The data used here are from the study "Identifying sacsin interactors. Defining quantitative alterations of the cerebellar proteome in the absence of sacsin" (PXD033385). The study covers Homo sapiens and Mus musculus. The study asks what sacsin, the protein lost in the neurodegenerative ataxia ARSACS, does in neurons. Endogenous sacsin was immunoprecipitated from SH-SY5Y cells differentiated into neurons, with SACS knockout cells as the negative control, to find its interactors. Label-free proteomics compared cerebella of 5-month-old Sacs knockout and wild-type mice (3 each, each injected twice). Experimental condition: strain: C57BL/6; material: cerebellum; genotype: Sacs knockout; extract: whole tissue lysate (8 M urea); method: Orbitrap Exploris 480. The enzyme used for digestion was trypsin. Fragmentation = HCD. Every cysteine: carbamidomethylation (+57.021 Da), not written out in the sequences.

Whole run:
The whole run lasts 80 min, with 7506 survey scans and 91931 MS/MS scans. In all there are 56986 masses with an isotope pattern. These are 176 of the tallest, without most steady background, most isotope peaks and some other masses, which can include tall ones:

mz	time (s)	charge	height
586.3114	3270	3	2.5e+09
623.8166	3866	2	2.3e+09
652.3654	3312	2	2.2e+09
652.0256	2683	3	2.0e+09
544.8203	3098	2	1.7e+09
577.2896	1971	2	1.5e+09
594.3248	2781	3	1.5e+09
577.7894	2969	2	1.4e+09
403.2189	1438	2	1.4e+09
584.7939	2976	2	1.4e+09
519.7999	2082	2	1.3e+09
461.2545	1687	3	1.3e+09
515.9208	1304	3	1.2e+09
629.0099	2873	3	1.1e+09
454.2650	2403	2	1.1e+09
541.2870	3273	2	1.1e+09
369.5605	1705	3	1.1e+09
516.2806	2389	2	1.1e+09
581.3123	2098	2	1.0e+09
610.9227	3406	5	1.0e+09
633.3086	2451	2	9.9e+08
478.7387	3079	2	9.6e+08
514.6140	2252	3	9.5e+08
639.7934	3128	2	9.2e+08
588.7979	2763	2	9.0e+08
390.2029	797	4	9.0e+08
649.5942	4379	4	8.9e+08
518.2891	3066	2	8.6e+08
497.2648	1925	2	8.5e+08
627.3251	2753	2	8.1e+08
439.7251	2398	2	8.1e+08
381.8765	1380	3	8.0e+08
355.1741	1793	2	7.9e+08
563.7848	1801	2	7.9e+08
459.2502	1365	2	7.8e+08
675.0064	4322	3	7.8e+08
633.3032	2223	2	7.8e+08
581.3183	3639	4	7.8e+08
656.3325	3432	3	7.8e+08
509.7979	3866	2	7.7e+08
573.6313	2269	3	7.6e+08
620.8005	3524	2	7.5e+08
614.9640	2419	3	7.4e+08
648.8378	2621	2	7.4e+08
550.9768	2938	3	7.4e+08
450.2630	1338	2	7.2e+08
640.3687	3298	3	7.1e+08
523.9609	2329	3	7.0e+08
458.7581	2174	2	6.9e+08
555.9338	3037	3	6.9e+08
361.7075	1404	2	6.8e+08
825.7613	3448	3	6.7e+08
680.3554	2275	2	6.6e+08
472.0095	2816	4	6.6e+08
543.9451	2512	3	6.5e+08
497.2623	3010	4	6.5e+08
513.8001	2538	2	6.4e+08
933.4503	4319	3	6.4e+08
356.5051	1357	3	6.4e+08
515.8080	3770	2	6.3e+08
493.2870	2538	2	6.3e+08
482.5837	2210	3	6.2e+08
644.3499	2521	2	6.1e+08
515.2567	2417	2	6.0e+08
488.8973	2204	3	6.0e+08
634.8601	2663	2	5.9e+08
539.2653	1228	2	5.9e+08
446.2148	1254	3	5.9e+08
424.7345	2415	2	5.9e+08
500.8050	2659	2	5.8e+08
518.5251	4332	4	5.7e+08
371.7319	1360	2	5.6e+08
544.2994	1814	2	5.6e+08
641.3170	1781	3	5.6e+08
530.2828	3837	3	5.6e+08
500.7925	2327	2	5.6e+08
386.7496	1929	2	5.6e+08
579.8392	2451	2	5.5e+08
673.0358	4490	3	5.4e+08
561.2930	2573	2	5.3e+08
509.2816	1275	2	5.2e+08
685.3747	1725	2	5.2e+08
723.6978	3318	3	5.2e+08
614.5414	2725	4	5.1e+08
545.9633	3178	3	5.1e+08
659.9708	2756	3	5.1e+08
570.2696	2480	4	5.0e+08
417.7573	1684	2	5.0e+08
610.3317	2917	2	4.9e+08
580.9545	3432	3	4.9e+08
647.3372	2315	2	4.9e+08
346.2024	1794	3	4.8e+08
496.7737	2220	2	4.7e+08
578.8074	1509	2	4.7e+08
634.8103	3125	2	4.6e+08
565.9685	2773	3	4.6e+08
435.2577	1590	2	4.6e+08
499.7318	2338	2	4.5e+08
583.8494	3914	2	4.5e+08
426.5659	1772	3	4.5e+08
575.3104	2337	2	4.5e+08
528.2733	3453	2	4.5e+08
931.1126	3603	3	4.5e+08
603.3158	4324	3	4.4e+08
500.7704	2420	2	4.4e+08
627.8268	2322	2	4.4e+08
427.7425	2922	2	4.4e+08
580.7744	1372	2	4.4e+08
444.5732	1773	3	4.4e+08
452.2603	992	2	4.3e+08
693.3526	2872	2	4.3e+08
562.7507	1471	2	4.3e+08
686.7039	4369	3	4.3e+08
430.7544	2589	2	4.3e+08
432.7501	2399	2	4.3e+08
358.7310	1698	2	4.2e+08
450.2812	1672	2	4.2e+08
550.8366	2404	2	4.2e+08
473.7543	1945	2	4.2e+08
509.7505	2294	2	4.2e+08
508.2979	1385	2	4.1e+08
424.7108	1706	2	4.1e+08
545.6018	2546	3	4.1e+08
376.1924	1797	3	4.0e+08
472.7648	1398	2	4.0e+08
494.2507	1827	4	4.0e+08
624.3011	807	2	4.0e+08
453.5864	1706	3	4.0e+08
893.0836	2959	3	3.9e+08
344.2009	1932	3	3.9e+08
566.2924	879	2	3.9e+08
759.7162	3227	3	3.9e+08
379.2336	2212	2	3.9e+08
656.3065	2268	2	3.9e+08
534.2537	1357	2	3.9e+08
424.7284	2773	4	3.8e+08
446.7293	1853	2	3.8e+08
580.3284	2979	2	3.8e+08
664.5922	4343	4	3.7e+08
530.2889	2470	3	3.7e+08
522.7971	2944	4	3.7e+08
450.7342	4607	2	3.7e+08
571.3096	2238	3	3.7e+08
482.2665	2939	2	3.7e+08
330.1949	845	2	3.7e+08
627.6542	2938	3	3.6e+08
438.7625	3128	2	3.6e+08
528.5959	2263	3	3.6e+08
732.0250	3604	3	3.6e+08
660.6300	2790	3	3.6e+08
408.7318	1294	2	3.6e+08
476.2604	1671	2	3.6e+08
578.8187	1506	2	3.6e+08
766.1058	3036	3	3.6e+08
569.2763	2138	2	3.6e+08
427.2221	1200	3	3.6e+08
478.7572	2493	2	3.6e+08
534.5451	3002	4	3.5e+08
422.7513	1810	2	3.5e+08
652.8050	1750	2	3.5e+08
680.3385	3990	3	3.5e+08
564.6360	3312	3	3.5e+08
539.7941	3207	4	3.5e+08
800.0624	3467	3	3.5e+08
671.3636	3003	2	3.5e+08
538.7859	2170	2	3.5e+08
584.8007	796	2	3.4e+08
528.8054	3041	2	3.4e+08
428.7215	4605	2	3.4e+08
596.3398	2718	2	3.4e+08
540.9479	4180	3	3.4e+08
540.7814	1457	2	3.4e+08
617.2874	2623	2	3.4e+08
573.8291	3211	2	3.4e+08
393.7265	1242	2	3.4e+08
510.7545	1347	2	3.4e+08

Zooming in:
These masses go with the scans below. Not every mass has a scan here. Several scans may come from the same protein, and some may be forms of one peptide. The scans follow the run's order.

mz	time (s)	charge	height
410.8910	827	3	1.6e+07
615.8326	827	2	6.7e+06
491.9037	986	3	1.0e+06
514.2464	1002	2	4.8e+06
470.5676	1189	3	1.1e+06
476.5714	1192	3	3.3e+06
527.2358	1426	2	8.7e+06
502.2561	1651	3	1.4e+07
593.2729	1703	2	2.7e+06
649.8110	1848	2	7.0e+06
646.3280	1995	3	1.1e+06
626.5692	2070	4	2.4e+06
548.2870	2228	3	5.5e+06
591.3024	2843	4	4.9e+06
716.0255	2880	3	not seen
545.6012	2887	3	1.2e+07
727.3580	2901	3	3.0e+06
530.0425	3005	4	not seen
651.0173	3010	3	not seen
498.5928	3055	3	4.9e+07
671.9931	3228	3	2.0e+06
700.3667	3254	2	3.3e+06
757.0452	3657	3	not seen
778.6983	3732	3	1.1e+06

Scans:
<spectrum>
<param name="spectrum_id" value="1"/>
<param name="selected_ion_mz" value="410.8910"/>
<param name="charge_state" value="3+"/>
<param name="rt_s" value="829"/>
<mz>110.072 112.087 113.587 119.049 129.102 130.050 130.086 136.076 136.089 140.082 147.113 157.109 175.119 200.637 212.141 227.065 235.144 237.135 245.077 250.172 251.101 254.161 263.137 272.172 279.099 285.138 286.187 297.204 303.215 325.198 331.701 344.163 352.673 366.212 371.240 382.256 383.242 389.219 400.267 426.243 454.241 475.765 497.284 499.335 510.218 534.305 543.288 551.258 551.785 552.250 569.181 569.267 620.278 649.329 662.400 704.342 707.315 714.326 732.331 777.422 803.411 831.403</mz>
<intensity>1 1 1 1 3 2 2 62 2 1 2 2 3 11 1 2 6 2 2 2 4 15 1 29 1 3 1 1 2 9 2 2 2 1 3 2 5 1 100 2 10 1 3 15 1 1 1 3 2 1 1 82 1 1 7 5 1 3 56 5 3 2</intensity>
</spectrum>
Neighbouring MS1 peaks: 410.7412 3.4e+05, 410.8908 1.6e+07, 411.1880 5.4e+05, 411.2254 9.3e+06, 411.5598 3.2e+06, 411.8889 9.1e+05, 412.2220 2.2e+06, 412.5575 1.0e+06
Ion assignments: 147.11 [y1 +K] | 303.22 [y2 +R] | 400.27 [y3 +P] | 200.64 [y3++] | 499.34 [y4 +V] | 250.17 [y4++] | 662.40 [y5 +Y] | 331.70 [y5++] | 777.42 [y6 +D] | 389.22 [y6++] | 254.16 [b2 +RP] | 325.20 [b3 +A] | 454.24 [b4 +E] | 569.27 [b5 +D] | 285.14 [b5++] | 732.33 [b6 +Y] | 831.40 [b7 +V] | 129.10 [y1-H2O] | 130.09 [y1-NH3] | 286.19 [y2-NH3] | 382.26 [y3-H2O] | 383.24 [y3-NH3] | 237.14 [b2-NH3] | 551.26 [b5-H2O] | 714.33 [b6-H2O] | 297.20 [a3] | 426.24 [a4] | 227.07 [internal-ED-H2O] | 235.14 [internal-YV-CO] | 245.08 [internal-ED] | 251.10 [internal-DY-CO] | 263.14 [internal-YV] | 279.10 [internal-DY] | 112.09 [imm R-NH3] | 136.08 [imm Y]
Peptide call: RPAEDYVPRK
Assignment confidence: almost certain, 99%
Not ruled out: n/a

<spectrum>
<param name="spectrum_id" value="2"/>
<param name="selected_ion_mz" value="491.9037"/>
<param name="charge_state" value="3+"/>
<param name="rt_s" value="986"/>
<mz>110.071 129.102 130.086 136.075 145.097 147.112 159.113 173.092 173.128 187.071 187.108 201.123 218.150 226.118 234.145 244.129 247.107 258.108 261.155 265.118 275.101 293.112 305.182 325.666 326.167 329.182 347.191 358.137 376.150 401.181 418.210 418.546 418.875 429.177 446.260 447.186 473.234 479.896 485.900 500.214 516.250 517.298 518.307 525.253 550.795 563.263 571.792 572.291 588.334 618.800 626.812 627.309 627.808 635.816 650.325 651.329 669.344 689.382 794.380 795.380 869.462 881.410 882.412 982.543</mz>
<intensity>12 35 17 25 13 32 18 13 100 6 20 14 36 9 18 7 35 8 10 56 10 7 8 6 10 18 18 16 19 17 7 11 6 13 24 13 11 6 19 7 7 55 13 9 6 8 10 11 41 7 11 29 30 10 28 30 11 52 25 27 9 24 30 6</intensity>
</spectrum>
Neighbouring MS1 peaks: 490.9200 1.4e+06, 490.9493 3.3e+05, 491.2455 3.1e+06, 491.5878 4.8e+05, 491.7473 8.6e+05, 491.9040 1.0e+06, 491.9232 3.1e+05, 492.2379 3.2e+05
Ion assignments: none
Peptide call: unidentified

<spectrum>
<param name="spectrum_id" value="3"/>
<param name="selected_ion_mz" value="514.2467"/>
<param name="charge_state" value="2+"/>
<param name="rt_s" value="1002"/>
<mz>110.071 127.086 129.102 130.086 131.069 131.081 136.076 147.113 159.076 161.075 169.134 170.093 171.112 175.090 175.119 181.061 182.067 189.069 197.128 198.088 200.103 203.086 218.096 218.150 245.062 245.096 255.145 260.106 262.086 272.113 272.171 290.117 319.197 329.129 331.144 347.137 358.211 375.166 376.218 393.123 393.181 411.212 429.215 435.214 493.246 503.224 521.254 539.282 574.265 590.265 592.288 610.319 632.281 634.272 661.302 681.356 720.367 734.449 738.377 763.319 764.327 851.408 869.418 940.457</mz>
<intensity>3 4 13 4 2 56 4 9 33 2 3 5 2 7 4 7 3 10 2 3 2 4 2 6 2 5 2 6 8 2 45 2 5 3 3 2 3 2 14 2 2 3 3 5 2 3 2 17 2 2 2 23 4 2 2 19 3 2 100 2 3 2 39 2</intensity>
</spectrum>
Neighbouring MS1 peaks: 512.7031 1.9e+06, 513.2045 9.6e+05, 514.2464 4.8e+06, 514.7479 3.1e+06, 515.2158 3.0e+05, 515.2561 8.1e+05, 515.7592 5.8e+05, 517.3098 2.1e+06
Ion assignments: 147.11 [y1 +K] | 218.15 [y2 +A] | 319.20 [y3 +T] | 376.22 [y4 +G] | 539.28 [y5 +Y] | 610.32 [y6 +A] | 681.36 [y7 +A] | 738.38 [y8 +G] | 869.42 [y9 +M] | 435.21 [y9++] | 940.46 [y10 +A] | 159.08 [b2 +SA] | 290.12 [b3 +M] | 347.14 [b4 +G] | 129.10 [y1-H2O] | 130.09 [y1-NH3] | 358.21 [y4-H2O] | 720.37 [y8-H2O] | 851.41 [y9-H2O] | 329.13 [b4-H2O] | 131.08 [a2] | 161.08 [internal-MG-CO] | 175.09 [internal-AM-CO] | 189.07 [internal-MG] | 200.10 [internal-GAA] | 203.09 [internal-AM] | 260.11 [internal-AMG] | 331.14 [internal-AMGA] | 136.08 [imm Y]
Peptide call: SAMGAAYGTAK
Assignment confidence: almost certain, 99%
Not ruled out: n/a

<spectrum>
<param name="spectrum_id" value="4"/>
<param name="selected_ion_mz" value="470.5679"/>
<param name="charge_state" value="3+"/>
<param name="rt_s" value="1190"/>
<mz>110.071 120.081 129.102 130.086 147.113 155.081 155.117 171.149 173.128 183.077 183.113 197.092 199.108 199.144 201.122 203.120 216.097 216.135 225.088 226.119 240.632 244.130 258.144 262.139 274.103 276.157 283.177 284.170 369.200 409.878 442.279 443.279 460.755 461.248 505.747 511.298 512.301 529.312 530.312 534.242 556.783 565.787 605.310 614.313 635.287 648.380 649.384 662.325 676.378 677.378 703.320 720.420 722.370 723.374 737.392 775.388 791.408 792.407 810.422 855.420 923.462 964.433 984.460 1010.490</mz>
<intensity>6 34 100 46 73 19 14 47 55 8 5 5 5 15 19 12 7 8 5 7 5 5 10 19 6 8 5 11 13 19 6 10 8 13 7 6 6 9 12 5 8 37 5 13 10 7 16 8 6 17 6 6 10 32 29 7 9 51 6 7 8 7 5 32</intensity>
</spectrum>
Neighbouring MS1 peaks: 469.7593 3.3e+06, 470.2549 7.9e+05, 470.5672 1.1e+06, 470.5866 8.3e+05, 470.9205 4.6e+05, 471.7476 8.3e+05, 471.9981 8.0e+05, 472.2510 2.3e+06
Ion assignments: 147.11 [y1 +K] | 276.16 [y2 +E] | 534.24 [y4 +EE] | 635.29 [y5 +T] | 565.79 [y9++] | 614.31 [y10++ +P] | 409.88 [y10+++] | 183.08 [b2 +(pyro)-EA] | 662.33 [b6] | 129.10 [y1-H2O] | 130.09 [y1-NH3] | 258.14 [y2-H2O] | 556.78 [y9-H2O++] | 605.31 [y10-H2O++] | 155.08 [a2]
Peptide call: (pyro)-EAPPRELTEEEK
Assignment confidence: more likely than not, 70%
Not ruled out: n/a

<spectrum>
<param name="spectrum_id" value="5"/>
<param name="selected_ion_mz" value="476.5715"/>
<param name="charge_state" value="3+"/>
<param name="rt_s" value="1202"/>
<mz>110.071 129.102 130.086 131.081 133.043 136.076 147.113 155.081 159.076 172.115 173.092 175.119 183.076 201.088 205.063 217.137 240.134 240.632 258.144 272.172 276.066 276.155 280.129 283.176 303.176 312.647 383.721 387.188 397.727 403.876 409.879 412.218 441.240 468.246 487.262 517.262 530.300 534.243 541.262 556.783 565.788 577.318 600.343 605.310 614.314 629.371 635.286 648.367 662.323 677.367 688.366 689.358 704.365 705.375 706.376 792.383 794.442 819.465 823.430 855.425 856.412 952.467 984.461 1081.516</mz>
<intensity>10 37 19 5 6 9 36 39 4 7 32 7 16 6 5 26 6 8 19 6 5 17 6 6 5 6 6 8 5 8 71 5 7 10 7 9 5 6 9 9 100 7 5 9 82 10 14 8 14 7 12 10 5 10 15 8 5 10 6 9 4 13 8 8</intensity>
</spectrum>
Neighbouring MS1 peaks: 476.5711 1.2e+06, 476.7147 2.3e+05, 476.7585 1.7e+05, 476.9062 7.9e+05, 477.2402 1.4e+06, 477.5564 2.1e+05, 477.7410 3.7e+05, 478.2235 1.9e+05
Ion assignments: 147.11 [y1 +K] | 276.16 [y2 +E] | 534.24 [y4 +EE] | 635.29 [y5 +T] | 517.26 [y8++ +REL] | 565.79 [y9++ +P] | 614.31 [y10++ +P] | 409.88 [y10+++] | 201.09 [b2 +EA] | 129.10 [y1-H2O] | 130.09 [y1-NH3] | 258.14 [y2-H2O] | 387.19 [y3-H2O] | 556.78 [y9-H2O++] | 605.31 [y10-H2O++] | 183.08 [b2-H2O] | 280.13 [b3-H2O] | 662.32 [b6-H2O] | 173.09 [a2]
Peptide call: EAPPRELTEEEK
Assignment confidence: almost certain, 99%
Not ruled out: n/a

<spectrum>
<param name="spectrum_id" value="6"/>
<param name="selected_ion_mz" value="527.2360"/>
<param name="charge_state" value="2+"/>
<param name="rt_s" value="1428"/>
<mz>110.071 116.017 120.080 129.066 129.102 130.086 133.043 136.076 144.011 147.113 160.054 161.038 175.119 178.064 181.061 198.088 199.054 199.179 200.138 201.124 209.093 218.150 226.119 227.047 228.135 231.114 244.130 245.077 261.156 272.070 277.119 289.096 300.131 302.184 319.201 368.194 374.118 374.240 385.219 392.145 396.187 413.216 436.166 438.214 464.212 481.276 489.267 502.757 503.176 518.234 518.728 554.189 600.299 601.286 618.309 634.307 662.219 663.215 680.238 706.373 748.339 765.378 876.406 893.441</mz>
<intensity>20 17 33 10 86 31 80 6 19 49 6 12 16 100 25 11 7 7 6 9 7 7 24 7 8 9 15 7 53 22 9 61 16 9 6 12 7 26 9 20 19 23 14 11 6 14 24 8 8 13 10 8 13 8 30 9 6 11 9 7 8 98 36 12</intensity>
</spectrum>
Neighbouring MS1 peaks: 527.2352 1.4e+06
Ion assignments: 147.11 [y1 +K] | 261.16 [y2 +N] | 374.24 [y3 +L] | 489.27 [y4 +D] | 618.31 [y5 +E] | 765.38 [y6 +F] | 893.44 [y7 +Q] | 289.10 [b2 +CQ] | 436.17 [b3 +F] | 680.24 [b5 +ED] | 129.10 [y1-H2O] | 130.09 [y1-NH3] | 244.13 [y2-NH3] | 600.30 [y5-H2O] | 601.29 [y5-NH3] | 876.41 [y7-NH3] | 438.21 [y7-H2O++] | 272.07 [b2-NH3] | 662.22 [b5-H2O] | 663.22 [b5-NH3] | 133.04 [a1] | 518.23 [p-H2O++] | 518.73 [p-NH3++] | 200.14 [internal-LN-CO] | 228.14 [internal-LN] | 245.08 [internal-ED] | 277.12 [internal-FE] | 392.15 [internal-FED] | 120.08 [imm F]
Peptide call: CQFEDLNK
Assignment confidence: almost certain, 99%
Not ruled out: n/a

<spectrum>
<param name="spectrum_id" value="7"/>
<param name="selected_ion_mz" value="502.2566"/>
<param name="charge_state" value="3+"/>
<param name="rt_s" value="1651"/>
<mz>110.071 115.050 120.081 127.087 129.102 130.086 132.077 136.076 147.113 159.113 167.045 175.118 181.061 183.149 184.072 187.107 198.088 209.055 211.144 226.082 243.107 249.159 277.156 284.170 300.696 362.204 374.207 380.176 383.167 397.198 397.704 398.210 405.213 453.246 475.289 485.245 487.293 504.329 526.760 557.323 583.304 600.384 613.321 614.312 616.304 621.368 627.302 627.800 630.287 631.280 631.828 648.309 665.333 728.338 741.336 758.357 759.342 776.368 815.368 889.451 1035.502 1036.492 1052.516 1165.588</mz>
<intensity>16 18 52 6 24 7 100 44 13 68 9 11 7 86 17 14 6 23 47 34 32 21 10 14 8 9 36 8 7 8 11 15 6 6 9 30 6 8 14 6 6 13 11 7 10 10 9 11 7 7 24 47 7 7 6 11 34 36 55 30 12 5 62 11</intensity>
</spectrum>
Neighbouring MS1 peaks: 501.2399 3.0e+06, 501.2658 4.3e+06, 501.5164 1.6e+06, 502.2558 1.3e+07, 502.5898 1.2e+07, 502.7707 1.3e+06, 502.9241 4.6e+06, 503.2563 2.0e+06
Ion assignments: 147.11 [y1 +K] | 284.17 [y2 +H] | 398.21 [y3 +N] | 485.25 [y4 +S] | 648.31 [y5 +Y] | 776.37 [y6 +Q] | 889.45 [y7 +I] | 1052.52 [y8 +Y] | 526.76 [y8++] | 1165.59 [y9 +I] | 583.30 [y9++] | 631.83 [y10++ +P] | 243.11 [b2 +NQ] | 453.25 [b4 +PI] | 616.30 [b5 +Y] | 129.10 [y1-H2O] | 130.09 [y1-NH3] | 631.28 [y5-NH3] | 758.36 [y6-H2O] | 759.34 [y6-NH3] | 380.18 [y6-NH3++] | 226.08 [b2-NH3] | 183.15 [internal-PI-CO] | 211.14 [internal-PI] | 249.16 [internal-IY-CO] | 277.16 [internal-IY] | 374.21 [internal-PIY] | 405.21 [internal-YIQ] | 487.29 [internal-PIYI] | 110.07 [imm H] | 136.08 [imm Y]
Peptide call: NQPIYIQYSNHK
Assignment confidence: almost certain, 99%
Not ruled out: n/a

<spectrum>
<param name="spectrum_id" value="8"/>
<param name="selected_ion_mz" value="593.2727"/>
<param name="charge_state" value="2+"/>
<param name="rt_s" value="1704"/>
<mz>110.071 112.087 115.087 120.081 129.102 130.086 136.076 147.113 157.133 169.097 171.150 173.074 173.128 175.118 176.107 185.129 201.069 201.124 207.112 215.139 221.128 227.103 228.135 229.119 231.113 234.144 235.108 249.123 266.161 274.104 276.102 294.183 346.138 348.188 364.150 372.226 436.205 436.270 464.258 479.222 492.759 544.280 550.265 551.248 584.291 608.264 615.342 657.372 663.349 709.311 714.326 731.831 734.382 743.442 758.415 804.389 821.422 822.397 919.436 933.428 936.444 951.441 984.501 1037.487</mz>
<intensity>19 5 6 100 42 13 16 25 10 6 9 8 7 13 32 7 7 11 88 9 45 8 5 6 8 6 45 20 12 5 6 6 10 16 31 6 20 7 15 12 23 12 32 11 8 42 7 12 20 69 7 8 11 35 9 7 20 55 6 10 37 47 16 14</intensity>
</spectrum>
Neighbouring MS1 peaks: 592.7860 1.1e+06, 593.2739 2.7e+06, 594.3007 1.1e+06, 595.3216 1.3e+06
Ion assignments: 175.12 [y1 +R] | 551.25 [y5] | 608.26 [y6 +G] | 709.31 [y7 +T] | 822.40 [y8 +L] | 951.44 [y9 +E] | 235.11 [b2 +SF] | 364.15 [b3 +E] | 804.39 [y8-H2O] | 933.43 [y9-H2O] | 346.14 [b3-H2O] | 207.11 [a2] | 215.14 [internal-LT] | 274.10 [internal-TGD] | 112.09 [imm R-NH3] | 120.08 [imm F]
Peptide call: SFELTGDSSSR
Assignment confidence: almost certain, 99%
Not ruled out: n/a
Another precursor seems to contribute: FTDSAIAMNSK (2+, m/z 592.78): 147.11 [y1] | 234.14 [y2] | 249.12 [b2] | 348.19 [y3] | 550.27 [y5] | 663.35 [y6] | 734.38 [y7] | 821.42 [y8] | 936.44 [y9] | 1037.49 [y10]

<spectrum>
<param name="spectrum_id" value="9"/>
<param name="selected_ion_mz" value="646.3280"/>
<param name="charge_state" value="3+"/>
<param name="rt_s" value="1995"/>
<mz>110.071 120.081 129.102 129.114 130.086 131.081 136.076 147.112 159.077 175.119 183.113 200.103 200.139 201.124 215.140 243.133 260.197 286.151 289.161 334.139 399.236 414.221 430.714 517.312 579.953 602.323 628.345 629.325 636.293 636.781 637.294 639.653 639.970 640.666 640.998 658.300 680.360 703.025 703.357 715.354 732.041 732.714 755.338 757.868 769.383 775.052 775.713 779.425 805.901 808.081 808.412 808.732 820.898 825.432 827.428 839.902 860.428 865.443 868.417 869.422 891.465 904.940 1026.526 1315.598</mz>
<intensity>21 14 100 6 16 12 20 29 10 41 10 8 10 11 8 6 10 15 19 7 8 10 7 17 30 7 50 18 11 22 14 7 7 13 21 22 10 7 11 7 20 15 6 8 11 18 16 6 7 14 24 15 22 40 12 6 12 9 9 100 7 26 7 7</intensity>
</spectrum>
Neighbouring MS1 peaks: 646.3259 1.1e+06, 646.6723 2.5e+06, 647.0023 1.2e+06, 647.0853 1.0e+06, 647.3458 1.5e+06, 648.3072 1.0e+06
Ion assignments: 147.11 [y1 +K] | 260.20 [y2 +L] | 680.36 [y6] | 779.43 [y7 +V] | 820.90 [y14++] | 869.42 [y15++ +P] | 579.95 [y15+++] | 904.94 [y16++ +A] | 200.14 [b2 +KA] | 757.87 [b14++] | 129.10 [y1-H2O] | 130.09 [y1-NH3] | 860.43 [y15-H2O++] | 183.11 [b2-NH3] | 334.14 [internal-GFE] | 120.08 [imm F] | 129.11 [imm R] | 136.08 [imm Y]
Peptide call: KAPGFEREDQVGAEYLK
Assignment confidence: almost certain, 99%
Not ruled out: n/a

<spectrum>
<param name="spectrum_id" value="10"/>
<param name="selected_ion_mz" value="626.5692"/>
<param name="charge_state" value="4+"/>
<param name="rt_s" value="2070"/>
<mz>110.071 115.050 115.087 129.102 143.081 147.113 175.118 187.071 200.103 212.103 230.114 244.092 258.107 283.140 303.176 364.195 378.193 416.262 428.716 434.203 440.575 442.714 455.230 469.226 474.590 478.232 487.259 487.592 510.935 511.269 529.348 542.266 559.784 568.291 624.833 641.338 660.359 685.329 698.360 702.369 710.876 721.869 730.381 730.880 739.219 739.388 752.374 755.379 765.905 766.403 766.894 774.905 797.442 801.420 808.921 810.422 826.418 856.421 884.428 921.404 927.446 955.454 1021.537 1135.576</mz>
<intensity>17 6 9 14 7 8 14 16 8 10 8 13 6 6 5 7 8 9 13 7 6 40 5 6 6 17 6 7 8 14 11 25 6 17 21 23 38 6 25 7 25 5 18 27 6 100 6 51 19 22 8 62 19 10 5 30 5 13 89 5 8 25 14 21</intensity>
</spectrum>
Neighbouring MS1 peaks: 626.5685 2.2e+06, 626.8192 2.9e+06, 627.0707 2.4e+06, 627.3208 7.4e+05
Ion assignments: 175.12 [y1 +R] | 303.18 [y2 +Q] | 416.26 [y3 +L] | 529.35 [y4 +L] | 797.44 [y6 +HM] | 1021.54 [y8 +HS] | 511.27 [y8++] | 1135.58 [y9 +N] | 568.29 [y9++] | 624.83 [y10++ +I] | 660.36 [y11++ +A] | 440.58 [y11+++] | 710.88 [y12++ +T] | 739.39 [y13++ +G] | 774.91 [y14++ +A] | 810.42 [y15++ +A] | 200.10 [b2 +AQ] | 542.27 [b5 +RAD] | 641.34 [b6 +V] | 698.36 [b7 +G] | 755.38 [b8 +G] | 378.19 [b8++] | 884.43 [b9 +E] | 442.71 [b9++] | 955.45 [b10 +A] | 478.23 [b10++] | 559.78 [y9-NH3++] | 702.37 [y12-NH3++] | 730.38 [y13-H2O++] | 730.88 [y13-NH3++] | 765.91 [y14-H2O++] | 766.40 [y14-NH3++] | 801.42 [y15-H2O++] | 434.20 [b9-NH3++] | 469.23 [b10-H2O++] | 856.42 [a9] | 115.05 [internal-GG] | 115.09 [internal-AA-CO] | 143.08 [internal-AA] | 187.07 [internal-AD] | 212.10 [internal-AGT-H2O] | 230.11 [internal-AGT] | 244.09 [internal-GGE] | 258.11 [internal-GEA] | 110.07 [imm H]
Peptide call: AQRADVGGEAAGTAINHSHMLLQR
Assignment confidence: almost certain, 99%
Not ruled out: n/a

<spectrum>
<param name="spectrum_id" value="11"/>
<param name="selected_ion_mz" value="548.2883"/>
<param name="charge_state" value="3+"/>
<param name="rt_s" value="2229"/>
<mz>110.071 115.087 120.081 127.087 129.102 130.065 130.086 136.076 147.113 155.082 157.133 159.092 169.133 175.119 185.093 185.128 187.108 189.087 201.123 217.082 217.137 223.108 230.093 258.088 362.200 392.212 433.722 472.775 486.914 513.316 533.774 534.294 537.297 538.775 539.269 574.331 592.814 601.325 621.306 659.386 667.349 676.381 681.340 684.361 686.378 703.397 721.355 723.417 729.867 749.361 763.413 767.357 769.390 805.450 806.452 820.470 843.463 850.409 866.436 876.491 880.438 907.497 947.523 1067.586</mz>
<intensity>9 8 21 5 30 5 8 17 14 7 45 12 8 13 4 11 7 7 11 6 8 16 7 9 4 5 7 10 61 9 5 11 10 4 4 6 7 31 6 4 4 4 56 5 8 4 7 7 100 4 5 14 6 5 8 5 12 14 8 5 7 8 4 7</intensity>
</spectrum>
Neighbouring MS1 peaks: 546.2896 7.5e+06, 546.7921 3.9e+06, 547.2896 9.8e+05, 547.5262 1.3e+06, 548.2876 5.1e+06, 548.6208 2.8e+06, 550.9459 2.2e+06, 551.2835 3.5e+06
Ion assignments: 175.12 [y1 +R] | 703.40 [y5] | 472.78 [y8++ +AGL] | 537.30 [y9++ +E] | 601.33 [y10++ +Q] | 681.34 [y11++ +C] | 729.87 [y12++ +P] | 486.91 [y12+++] | 185.13 [b2 +AI] | 686.38 [y5-NH3] | 592.81 [y10-NH3++] | 721.36 [y12-NH3++] | 157.13 [a2] | 258.09 [internal-PC] | 120.08 [imm F]
Peptide call: AIPCQEAGLPFQRR
Assignment confidence: almost certain, 99%
Not ruled out: n/a

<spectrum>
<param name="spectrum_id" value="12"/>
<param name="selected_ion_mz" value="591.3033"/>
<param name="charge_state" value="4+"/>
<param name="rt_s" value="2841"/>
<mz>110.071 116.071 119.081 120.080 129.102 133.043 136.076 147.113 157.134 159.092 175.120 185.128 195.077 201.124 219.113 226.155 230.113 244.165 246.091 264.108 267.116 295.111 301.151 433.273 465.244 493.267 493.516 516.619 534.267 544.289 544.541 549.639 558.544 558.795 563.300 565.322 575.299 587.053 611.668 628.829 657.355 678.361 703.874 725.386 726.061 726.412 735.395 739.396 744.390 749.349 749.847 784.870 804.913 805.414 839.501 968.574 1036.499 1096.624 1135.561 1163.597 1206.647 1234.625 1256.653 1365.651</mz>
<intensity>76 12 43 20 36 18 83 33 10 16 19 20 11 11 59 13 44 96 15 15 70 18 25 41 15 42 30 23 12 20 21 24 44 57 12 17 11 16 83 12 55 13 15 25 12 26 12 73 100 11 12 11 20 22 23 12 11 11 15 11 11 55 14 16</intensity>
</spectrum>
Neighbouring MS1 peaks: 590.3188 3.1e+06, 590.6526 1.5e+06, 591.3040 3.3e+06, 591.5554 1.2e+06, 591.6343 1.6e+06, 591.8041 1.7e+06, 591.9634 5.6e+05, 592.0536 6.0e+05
Ion assignments: 175.12 [y1 +R] | 433.27 [y8++] | 516.62 [y14+++] | 549.64 [y15+++ +V] | 611.67 [y16+++ +W] | 657.36 [y17+++ +H] | 725.39 [y19+++ +GF] | 544.29 [y19++++] | 744.39 [y20+++ +G] | 558.54 [y20++++] | 246.09 [b3 +MGG] | 749.35 [b13++] | 565.32 [y5-NH3] | 587.05 [p-NH3++++] | 110.07 [imm H] | 120.08 [imm F] | 159.09 [imm W] | 544.54 [y19++++ 13C] | 558.80 [y20++++ 13C] | 749.85 [b13++ 13C]
Peptide call: MGGFHWVPRDAQDALVPRGPR
Assignment confidence: almost certain, 99%
Not ruled out: n/a

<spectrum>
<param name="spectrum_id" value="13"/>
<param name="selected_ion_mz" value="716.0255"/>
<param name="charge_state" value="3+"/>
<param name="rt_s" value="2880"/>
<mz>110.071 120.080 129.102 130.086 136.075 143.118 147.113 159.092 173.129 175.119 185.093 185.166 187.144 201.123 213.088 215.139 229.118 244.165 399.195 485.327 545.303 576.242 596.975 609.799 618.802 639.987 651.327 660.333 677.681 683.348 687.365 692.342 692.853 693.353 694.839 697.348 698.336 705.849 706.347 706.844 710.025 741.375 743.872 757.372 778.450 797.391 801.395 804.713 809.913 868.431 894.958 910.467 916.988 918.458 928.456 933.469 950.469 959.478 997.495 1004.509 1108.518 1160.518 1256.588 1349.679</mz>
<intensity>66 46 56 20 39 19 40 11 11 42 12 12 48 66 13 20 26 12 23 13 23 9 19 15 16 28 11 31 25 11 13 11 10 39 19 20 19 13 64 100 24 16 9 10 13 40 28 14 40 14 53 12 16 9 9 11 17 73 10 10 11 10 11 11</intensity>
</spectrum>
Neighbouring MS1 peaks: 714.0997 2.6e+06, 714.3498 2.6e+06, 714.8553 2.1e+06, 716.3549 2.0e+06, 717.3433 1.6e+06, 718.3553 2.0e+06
Ion assignments: 175.12 [y1 +R] | 545.30 [y4 +LQE] | 660.33 [y5 +D] | 797.39 [y6 +H] | 399.20 [y6++] | 910.47 [y7 +L] | 997.50 [y8 +S] | 741.38 [y12++] | 809.91 [y13++ +H] | 894.96 [y15++ +GL] | 596.98 [y15+++] | 959.48 [y16++ +E] | 639.99 [y16+++] | 677.68 [y17+++ +L] | 229.12 [b2 +DL] | 618.80 [b11++] | 1349.68 [b12 +L] | 743.87 [b13++ +H] | 801.40 [b14++ +D] | 950.47 [y16-H2O++] | 609.80 [b11-H2O++] | 201.12 [a2] | 710.03 [p-H2O+++] | 110.07 [imm H]
Peptide call: DLEGLHRAEQSLHDLQER
Assignment confidence: almost certain, 99%
Not ruled out: n/a

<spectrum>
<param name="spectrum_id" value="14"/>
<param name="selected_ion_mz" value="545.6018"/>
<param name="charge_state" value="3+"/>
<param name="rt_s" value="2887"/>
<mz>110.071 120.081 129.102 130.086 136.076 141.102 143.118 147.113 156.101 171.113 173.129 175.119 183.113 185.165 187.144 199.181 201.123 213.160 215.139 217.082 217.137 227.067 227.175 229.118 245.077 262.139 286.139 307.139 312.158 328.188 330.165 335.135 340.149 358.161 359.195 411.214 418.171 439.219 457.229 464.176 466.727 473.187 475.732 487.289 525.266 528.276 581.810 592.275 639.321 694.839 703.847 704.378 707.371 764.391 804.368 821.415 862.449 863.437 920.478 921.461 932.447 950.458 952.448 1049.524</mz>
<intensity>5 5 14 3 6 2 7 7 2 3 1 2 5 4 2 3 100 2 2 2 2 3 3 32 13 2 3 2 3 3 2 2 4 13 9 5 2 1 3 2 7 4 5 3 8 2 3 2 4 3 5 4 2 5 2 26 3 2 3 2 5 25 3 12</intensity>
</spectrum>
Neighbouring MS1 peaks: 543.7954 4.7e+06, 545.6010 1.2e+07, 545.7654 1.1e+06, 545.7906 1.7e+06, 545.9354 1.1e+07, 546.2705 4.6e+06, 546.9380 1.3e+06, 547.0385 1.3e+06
Ion assignments: 147.11 [y1 +K] | 262.14 [y2 +D] | 359.20 [y3 +P] | 487.29 [y4 +K] | 707.37 [y6 +GY] | 764.39 [y7 +G] | 821.42 [y8 +G] | 411.21 [y8++] | 950.46 [y9 +E] | 475.73 [y9++] | 1049.52 [y10 +V] | 525.27 [y10++] | 581.81 [y11++ +I] | 639.32 [y12++ +D] | 703.85 [y13++ +E] | 229.12 [b2 +DL] | 358.16 [b3 +E] | 473.19 [b4 +D] | 129.10 [y1-H2O] | 130.09 [y1-NH3] | 932.45 [y9-H2O] | 466.73 [y9-H2O++] | 694.84 [y13-H2O++] | 340.15 [b3-H2O] | 201.12 [a2] | 330.17 [a3] | 185.17 [internal-IV-CO] | 213.16 [internal-IV] | 217.08 [internal-ED-CO] | 227.07 [internal-ED-H2O] | 245.08 [internal-ED] | 286.14 [internal-VEG] | 328.19 [internal-DIV] | 335.14 [internal-GGGY] | 457.23 [internal-EDIV] | 136.08 [imm Y]
Peptide call: DLEDIVEGGGYKPDK
Assignment confidence: almost certain, 99%
Not ruled out: n/a

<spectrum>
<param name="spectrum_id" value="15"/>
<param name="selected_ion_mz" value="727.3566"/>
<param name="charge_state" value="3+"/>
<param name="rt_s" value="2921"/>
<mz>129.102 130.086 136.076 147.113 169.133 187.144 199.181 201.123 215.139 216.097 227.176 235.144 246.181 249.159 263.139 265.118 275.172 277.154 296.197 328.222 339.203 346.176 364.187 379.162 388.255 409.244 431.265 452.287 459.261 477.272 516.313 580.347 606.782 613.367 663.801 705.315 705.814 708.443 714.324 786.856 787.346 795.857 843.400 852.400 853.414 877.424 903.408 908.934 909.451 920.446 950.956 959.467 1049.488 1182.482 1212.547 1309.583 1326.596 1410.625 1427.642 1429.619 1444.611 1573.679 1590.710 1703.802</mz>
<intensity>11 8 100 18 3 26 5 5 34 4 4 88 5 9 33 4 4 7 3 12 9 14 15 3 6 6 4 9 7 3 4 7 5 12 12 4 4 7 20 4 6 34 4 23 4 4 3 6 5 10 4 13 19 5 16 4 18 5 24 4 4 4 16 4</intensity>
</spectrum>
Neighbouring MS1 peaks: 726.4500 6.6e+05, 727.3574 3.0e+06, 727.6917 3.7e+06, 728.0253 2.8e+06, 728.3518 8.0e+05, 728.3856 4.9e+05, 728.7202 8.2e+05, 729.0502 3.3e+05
Ion assignments: 147.11 [y1 +K] | 246.18 [y2 +V] | 409.24 [y3 +Y] | 920.45 [y8] | 1049.49 [y9 +E] | 1212.55 [y10 +Y] | 606.78 [y10++] | 1326.60 [y11 +N] | 663.80 [y11++] | 1427.64 [y12 +T] | 714.32 [y12++] | 1590.71 [y13 +Y] | 795.86 [y13++] | 1703.80 [y14 +I] | 852.40 [y14++] | 908.93 [y15++ +L] | 959.47 [y16++ +T] | 263.14 [b2 +YV] | 364.19 [b3 +T] | 477.27 [b4 +L] | 129.10 [y1-H2O] | 130.09 [y1-NH3] | 1410.63 [y12-NH3] | 705.32 [y12-H2O++] | 705.81 [y12-NH3++] | 1573.68 [y13-NH3] | 786.86 [y13-H2O++] | 787.35 [y13-NH3++] | 843.40 [y14-H2O++] | 950.96 [y16-NH3++] | 346.18 [b3-H2O] | 459.26 [b4-H2O] | 235.14 [a2] | 187.14 [internal-TL-CO] | 199.18 [internal-LI-CO] | 201.12 [internal-VT] | 215.14 [internal-TL] | 216.10 [internal-TN] | 227.18 [internal-LI] | 249.16 [internal-IY-CO] | 265.12 [internal-YT] | 277.15 [internal-IY] | 328.22 [internal-TLI] | 379.16 [internal-YTN] | 136.08 [imm Y]
Peptide call: YVTLIYTNYENGKN(-nh3)DYVK
Assignment confidence: less likely, 35%
Not ruled out: YVTLIYTNYEN(-nh3)GKNDYVK - less likely, 35%
Localization is not certain.

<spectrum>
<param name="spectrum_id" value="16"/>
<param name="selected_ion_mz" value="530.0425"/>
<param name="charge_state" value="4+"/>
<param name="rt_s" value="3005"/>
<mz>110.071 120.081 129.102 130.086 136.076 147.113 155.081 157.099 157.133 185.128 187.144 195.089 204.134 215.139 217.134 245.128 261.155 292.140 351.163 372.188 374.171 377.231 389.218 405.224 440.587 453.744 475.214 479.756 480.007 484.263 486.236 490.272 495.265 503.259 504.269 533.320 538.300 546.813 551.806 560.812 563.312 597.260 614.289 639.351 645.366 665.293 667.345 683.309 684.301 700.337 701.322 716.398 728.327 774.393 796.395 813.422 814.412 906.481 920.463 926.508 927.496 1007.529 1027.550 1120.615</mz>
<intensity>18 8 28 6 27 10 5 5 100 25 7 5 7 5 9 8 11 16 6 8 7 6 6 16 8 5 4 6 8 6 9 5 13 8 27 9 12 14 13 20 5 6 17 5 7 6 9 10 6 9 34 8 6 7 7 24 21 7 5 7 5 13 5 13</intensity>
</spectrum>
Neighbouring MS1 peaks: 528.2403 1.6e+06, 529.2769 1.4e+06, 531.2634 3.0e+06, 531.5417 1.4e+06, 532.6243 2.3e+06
Ion assignments: 147.11 [y1 +K] | 204.13 [y2 +G] | 261.16 [y3 +G] | 389.22 [y4 +Q] | 503.26 [y5 +N] | 700.34 [y7 +S(-h2o)Q] | 813.42 [y8 +L] | 926.51 [y9 +L] | 1027.55 [y10 +T] | 185.13 [b2 +AL] | 129.10 [y1-H2O] | 130.09 [y1-NH3] | 372.19 [y4-NH3] | 614.29 [y6-NH3] | 683.31 [y7-NH3] | 796.40 [y8-NH3] | 157.13 [a2] | 292.14 [internal-PGH] | 374.17 [internal-PFE] | 405.22 [internal-LPGH] | 533.32 [internal-PGHLK] | 110.07 [imm H] | 120.08 [imm F]
Peptide call: ALPGHLKPFETLLS(-h2o)QNQGGK
Assignment confidence: highly likely, 90%
Not ruled out: n/a

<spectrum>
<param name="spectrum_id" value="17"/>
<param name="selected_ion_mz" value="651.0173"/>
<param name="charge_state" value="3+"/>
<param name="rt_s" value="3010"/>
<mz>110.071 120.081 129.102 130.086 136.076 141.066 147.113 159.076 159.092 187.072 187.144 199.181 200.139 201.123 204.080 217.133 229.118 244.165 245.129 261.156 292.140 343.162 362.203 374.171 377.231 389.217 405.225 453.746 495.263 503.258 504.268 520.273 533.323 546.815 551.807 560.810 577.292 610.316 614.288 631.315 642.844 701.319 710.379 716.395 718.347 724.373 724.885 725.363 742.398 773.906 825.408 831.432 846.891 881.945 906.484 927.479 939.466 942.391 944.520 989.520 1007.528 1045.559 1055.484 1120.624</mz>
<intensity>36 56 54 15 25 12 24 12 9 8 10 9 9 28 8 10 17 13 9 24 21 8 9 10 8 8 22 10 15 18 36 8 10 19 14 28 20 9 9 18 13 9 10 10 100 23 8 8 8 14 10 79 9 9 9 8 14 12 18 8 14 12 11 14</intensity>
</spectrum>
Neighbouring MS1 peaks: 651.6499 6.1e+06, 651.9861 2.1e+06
Against scan 16, this peptide measures about 166.11 Da lighter. Recurring here: that scan's y1, y3, y4 and y5.
Ion assignments: 147.11 [y1 +K] | 261.16 [y3 +GG] | 389.22 [y4 +Q] | 503.26 [y5 +N] | 631.32 [y6 +Q] | 718.35 [y7 +S] | 831.43 [y8 +L] | 944.52 [y9 +L] | 1045.56 [y10 +T] | 773.91 [y14++] | 292.14 [b3 +PGH] | 405.23 [b4 +L] | 533.32 [b5 +K] | 906.48 [b8 +PFE] | 453.75 [b8++] | 1007.53 [b9 +T] | 504.27 [b9++] | 1120.62 [b10 +L] | 560.81 [b10++] | 129.10 [y1-H2O] | 130.09 [y1-NH3] | 614.29 [y6-NH3] | 701.32 [y7-NH3] | 989.52 [b9-H2O] | 495.26 [b9-H2O++] | 551.81 [b10-H2O++] | 716.40 [b13-NH3++] | 377.23 [a4] | 201.12 [internal-LS] | 217.13 [internal-PF-CO] | 245.13 [internal-PF] | 374.17 [internal-PFE] | 110.07 [imm H] | 120.08 [imm F]
Peptide call: PGHLKPFETLLSQNQGGK
Assignment confidence: almost certain, 99%
Not ruled out: n/a

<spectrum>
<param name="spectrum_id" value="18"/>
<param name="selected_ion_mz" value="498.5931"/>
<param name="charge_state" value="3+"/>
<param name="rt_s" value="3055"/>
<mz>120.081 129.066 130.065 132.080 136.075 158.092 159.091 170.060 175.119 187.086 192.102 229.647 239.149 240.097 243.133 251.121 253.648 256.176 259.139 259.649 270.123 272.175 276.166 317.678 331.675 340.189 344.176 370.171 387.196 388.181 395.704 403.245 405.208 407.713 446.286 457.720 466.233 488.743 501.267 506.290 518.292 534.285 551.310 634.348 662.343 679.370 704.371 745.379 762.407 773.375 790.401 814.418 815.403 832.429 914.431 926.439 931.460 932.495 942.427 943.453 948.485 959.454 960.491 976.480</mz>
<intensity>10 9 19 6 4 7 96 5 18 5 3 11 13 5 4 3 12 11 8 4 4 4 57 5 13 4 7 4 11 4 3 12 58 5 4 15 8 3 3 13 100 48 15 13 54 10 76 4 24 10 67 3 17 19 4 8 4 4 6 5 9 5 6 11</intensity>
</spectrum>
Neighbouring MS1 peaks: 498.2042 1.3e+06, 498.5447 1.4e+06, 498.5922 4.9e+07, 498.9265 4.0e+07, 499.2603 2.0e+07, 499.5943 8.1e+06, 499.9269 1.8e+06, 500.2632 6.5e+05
Ion assignments: 175.12 [y1 +R] | 276.17 [y2 +T] | 405.21 [y3 +E] | 518.29 [y4 +L] | 259.65 [y4++] | 704.37 [y5 +W] | 832.43 [y6 +Q] | 960.49 [y7 +Q] | 256.18 [b2 +VR] | 403.25 [b3 +F] | 534.29 [b4 +M] | 662.34 [b5 +Q] | 331.68 [b5++] | 790.40 [b6 +Q] | 395.70 [b6++] | 976.48 [b7 +W] | 488.74 [b7++] | 158.09 [y1-NH3] | 259.14 [y2-NH3] | 387.20 [y3-H2O] | 388.18 [y3-NH3] | 501.27 [y4-NH3] | 344.18 [y5-NH3++] | 814.42 [y6-H2O] | 815.40 [y6-NH3] | 407.71 [y6-H2O++] | 943.45 [y7-NH3] | 239.15 [b2-NH3] | 120.08 [b2-NH3++] | 773.38 [b6-NH3] | 959.45 [b7-NH3] | 506.29 [a4] | 634.35 [a5] | 762.41 [a6] | 948.49 [a7] | 243.13 [internal-LE] | 159.09 [imm W]
Peptide call: VRFMQQWLETR
Assignment confidence: almost certain, 99%
Not ruled out: n/a

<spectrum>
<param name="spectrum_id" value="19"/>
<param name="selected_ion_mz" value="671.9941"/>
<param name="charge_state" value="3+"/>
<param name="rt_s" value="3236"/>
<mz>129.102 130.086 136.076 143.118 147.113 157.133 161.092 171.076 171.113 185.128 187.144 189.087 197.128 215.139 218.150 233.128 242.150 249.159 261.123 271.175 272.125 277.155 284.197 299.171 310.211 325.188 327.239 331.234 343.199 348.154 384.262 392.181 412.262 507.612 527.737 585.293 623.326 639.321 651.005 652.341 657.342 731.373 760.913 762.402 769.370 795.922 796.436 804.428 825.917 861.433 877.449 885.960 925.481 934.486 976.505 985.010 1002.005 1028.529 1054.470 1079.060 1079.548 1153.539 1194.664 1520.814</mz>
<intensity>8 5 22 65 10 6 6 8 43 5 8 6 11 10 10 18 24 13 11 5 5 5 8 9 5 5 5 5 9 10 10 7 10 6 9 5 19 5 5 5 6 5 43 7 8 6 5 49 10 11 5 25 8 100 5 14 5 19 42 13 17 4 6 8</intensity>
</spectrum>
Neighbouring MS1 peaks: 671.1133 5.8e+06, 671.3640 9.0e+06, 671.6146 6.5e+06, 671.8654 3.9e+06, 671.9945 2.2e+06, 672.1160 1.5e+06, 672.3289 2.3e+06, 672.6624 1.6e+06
Ion assignments: 1054.47 [y8] | 527.74 [y8++] | 1153.54 [y9 +V] | 277.16 [b2 +IY] | 392.18 [b3 +D] | 861.43 [b8] | 249.16 [a2] | 136.08 [imm Y]
Peptide call: IYDVGELAVPHNDEWTR
Assignment confidence: about even, 55%
Not ruled out: n/a

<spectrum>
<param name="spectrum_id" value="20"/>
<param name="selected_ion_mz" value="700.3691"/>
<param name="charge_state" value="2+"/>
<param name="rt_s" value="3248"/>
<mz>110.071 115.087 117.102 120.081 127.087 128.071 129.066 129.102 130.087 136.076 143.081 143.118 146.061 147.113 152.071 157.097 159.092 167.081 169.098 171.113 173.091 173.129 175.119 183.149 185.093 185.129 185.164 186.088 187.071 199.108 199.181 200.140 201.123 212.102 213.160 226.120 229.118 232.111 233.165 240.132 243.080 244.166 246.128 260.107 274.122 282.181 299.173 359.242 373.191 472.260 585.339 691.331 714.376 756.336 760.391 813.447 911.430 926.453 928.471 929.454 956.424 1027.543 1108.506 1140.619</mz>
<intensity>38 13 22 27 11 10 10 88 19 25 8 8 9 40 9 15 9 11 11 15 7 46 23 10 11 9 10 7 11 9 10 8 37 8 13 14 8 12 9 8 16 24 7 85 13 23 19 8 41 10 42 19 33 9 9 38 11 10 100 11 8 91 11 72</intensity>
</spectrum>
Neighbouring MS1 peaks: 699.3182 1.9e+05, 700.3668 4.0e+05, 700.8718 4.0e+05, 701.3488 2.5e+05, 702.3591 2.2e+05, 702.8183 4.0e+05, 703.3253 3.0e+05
Ion assignments: 175.12 [y1 +R] | 359.24 [y3 +AL] | 585.34 [y5 +PE] | 714.38 [y6 +E] | 813.45 [y7 +V] | 928.47 [y8 +D] | 1027.54 [y9 +V] | 1140.62 [y10 +L] | 260.11 [b2 +VC] | 373.19 [b3 +L] | 472.26 [b4 +V] | 232.11 [a2] | 185.13 [internal-AL] | 185.16 [internal-LV-CO] | 201.12 [internal-VE-CO] | 213.16 [internal-LV] | 229.12 [internal-VE] | 246.13 [internal-CL-CO] | 274.12 [internal-CL]
Peptide call: VCLVDVEPEALR
Assignment confidence: highly likely, 90%
Not ruled out: n/a

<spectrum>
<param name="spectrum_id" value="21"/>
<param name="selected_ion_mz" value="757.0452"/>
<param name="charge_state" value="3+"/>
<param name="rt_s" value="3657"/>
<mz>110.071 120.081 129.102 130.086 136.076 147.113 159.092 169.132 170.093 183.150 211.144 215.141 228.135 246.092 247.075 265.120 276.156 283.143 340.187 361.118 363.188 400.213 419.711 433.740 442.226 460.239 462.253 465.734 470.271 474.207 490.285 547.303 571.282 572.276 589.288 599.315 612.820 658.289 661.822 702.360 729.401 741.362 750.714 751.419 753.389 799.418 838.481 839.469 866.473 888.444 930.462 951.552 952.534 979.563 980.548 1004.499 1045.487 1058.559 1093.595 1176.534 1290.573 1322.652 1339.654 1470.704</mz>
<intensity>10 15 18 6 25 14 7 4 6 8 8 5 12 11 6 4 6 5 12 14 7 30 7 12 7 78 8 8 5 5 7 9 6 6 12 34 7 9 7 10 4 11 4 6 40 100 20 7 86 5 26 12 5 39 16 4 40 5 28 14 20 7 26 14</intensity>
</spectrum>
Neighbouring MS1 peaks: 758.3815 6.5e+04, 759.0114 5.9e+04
Ion assignments: 147.11 [y1 +K] | 276.16 [y2 +E] | 363.19 [y3 +S] | 460.24 [y4 +P] | 589.29 [y5 +E] | 702.36 [y6 +L] | 799.42 [y7 +P] | 400.21 [y7++] | 930.46 [y8 +M] | 465.73 [y8++] | 1045.49 [y9 +D] | 1176.53 [y10 +M] | 1290.57 [y11 +N] | 470.27 [b4] | 599.32 [b5 +E] | 753.39 [b7 +PG] | 866.47 [b8 +L] | 433.74 [b8++] | 979.56 [b9 +L] | 490.29 [b9++] | 1093.60 [b10 +N] | 547.30 [b10++] | 612.82 [b11++ +M] | 1339.65 [b12 +D] | 1470.70 [b13 +M] | 129.10 [y1-H2O] | 130.09 [y1-NH3] | 442.23 [y4-H2O] | 1322.65 [b12-NH3] | 661.82 [b12-NH3++] | 838.48 [a8] | 183.15 [internal-PL-CO] | 211.14 [internal-PL] | 228.14 [internal-LN] | 246.09 [internal-NM] | 247.08 [internal-MD] | 340.19 [internal-PLE] | 361.12 [internal-NMD]
Peptide call: ARLEEPGLLNMDMPLEPSEK
Assignment confidence: almost certain, 99%
Not ruled out: n/a

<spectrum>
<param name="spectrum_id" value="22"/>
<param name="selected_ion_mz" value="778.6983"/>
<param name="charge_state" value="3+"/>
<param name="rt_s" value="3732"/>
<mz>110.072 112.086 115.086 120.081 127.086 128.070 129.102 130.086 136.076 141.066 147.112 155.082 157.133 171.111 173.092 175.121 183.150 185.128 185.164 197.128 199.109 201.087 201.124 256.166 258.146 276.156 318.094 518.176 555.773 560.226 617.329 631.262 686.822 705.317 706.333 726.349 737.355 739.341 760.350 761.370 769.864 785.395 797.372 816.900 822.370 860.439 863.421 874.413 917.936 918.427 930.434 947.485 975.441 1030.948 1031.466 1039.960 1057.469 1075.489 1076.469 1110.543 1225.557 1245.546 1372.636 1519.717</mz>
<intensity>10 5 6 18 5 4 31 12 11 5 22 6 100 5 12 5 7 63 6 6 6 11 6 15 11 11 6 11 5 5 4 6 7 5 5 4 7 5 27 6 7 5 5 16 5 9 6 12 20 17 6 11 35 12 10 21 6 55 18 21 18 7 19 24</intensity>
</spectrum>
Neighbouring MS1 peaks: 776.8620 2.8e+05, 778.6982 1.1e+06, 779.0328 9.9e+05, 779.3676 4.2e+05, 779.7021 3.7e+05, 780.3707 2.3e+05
Ion assignments: 147.11 [y1 +K] | 276.16 [y2 +E] | 860.44 [y7] | 947.49 [y8 +S] | 1110.54 [y9 +Y] | 555.77 [y9++] | 1225.56 [y10 +D] | 1372.64 [y11 +F] | 686.82 [y11++] | 1519.72 [y12 +F] | 760.35 [y12++] | 816.90 [y13++ +I] | 874.41 [y14++ +D] | 917.94 [y15++ +S] | 975.44 [y16++ +D] | 1039.96 [y17++ +E] | 1075.49 [y18++ +A] | 185.13 [b2 +AL] | 256.17 [b3 +A] | 129.10 [y1-H2O] | 130.09 [y1-NH3] | 258.15 [y2-H2O] | 1030.95 [y17-H2O++] | 797.37 [b8-H2O] | 157.13 [a2] | 173.09 [internal-AE-CO] | 201.09 [internal-AE] | 318.09 [internal-DSD] | 112.09 [imm R-NH3] | 120.08 [imm F] | 136.08 [imm Y]
Peptide call: ALAEDSDIFFDYSGRELEEK
Assignment confidence: almost certain, 99%
Not ruled out: n/a

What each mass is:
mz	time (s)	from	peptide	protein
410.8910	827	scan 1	RPAEDYVPRK	Tceal3 (or a close relative)
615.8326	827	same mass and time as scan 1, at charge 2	RPAEDYVPRK	Tceal3 (or a close relative)
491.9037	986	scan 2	not assigned	-
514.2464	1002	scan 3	SAMGAAYGTAK	Atp6v0c
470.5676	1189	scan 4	(pyro)-EAPPRELTEEEK (uncertain)	Dync1i1, if the peptide is right
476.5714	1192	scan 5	EAPPRELTEEEK	Dync1i1
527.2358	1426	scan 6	CQFEDLNK	Gnai1
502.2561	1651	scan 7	NQPIYIQYSNHK	Ptbp2
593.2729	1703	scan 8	SFELTGDSSSR	Ccdc92
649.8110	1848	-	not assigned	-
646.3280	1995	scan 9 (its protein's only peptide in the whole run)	KAPGFEREDQVGAEYLK	Unk (rests on one peptide)
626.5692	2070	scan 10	AQRADVGGEAAGTAINHSHMLLQR	Btbd17
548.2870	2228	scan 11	AIPCQEAGLPFQRR	Mpp3
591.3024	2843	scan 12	MGGFHWVPRDAQDALVPRGPR	Tceal3
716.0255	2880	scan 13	DLEGLHRAEQSLHDLQER	Stim1
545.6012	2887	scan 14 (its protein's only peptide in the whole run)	DLEDIVEGGGYKPDK	Cd99l2 (rests on one peptide)
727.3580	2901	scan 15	YVTLIYTNYENGKN(-nh3)DYVK (only a guess)	Gstp1, if the peptide is right
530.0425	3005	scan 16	ALPGHLKPFETLLS(-h2o)QNQGGK	Gstp1 (or a close relative)
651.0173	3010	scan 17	PGHLKPFETLLSQNQGGK	Gstp1 (or a close relative)
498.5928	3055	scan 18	VRFMQQWLETR	Acyp1
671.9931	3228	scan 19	IYDVGELAVPHNDEWTR (uncertain)	Dync1i1, if the peptide is right
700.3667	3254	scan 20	VCLVDVEPEALR	Mpp3
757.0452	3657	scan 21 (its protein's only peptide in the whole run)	ARLEEPGLLNMDMPLEPSEK	Rsf1 (rests on one peptide)
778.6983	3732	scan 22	ALAEDSDIFFDYSGRELEEK	Dync1i1

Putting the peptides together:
- Scans 1 and 12: 2 peptides of Transcription elongation factor A protein-like 3 (Tceal3, Q8R0A5). These scans cover residues 99-108 and 158-178 of its 200 residues. 1 of the peptides could also come from a close relative.
- Scans 5 and 22: 2 peptides of Cytoplasmic dynein 1 intermediate chain 1 (Dync1i1, O88485). These scans cover residues 193-204 and 227-246 of its 628 residues. Scans 4 and 19 may belong here too.
- Scans 11 and 20: 2 peptides of MAGUK p55 subfamily member 3 (Mpp3, O88910). These scans cover residues 244-257 and 478-489 of its 568 residues.
- Scans 16 and 17: 2 peptides of Glutathione S-transferase P 1 (Gstp1, P19157). These scans cover residues 122-141 of its 210 residues. Each could also come from a close relative. Scan 15 may belong here too.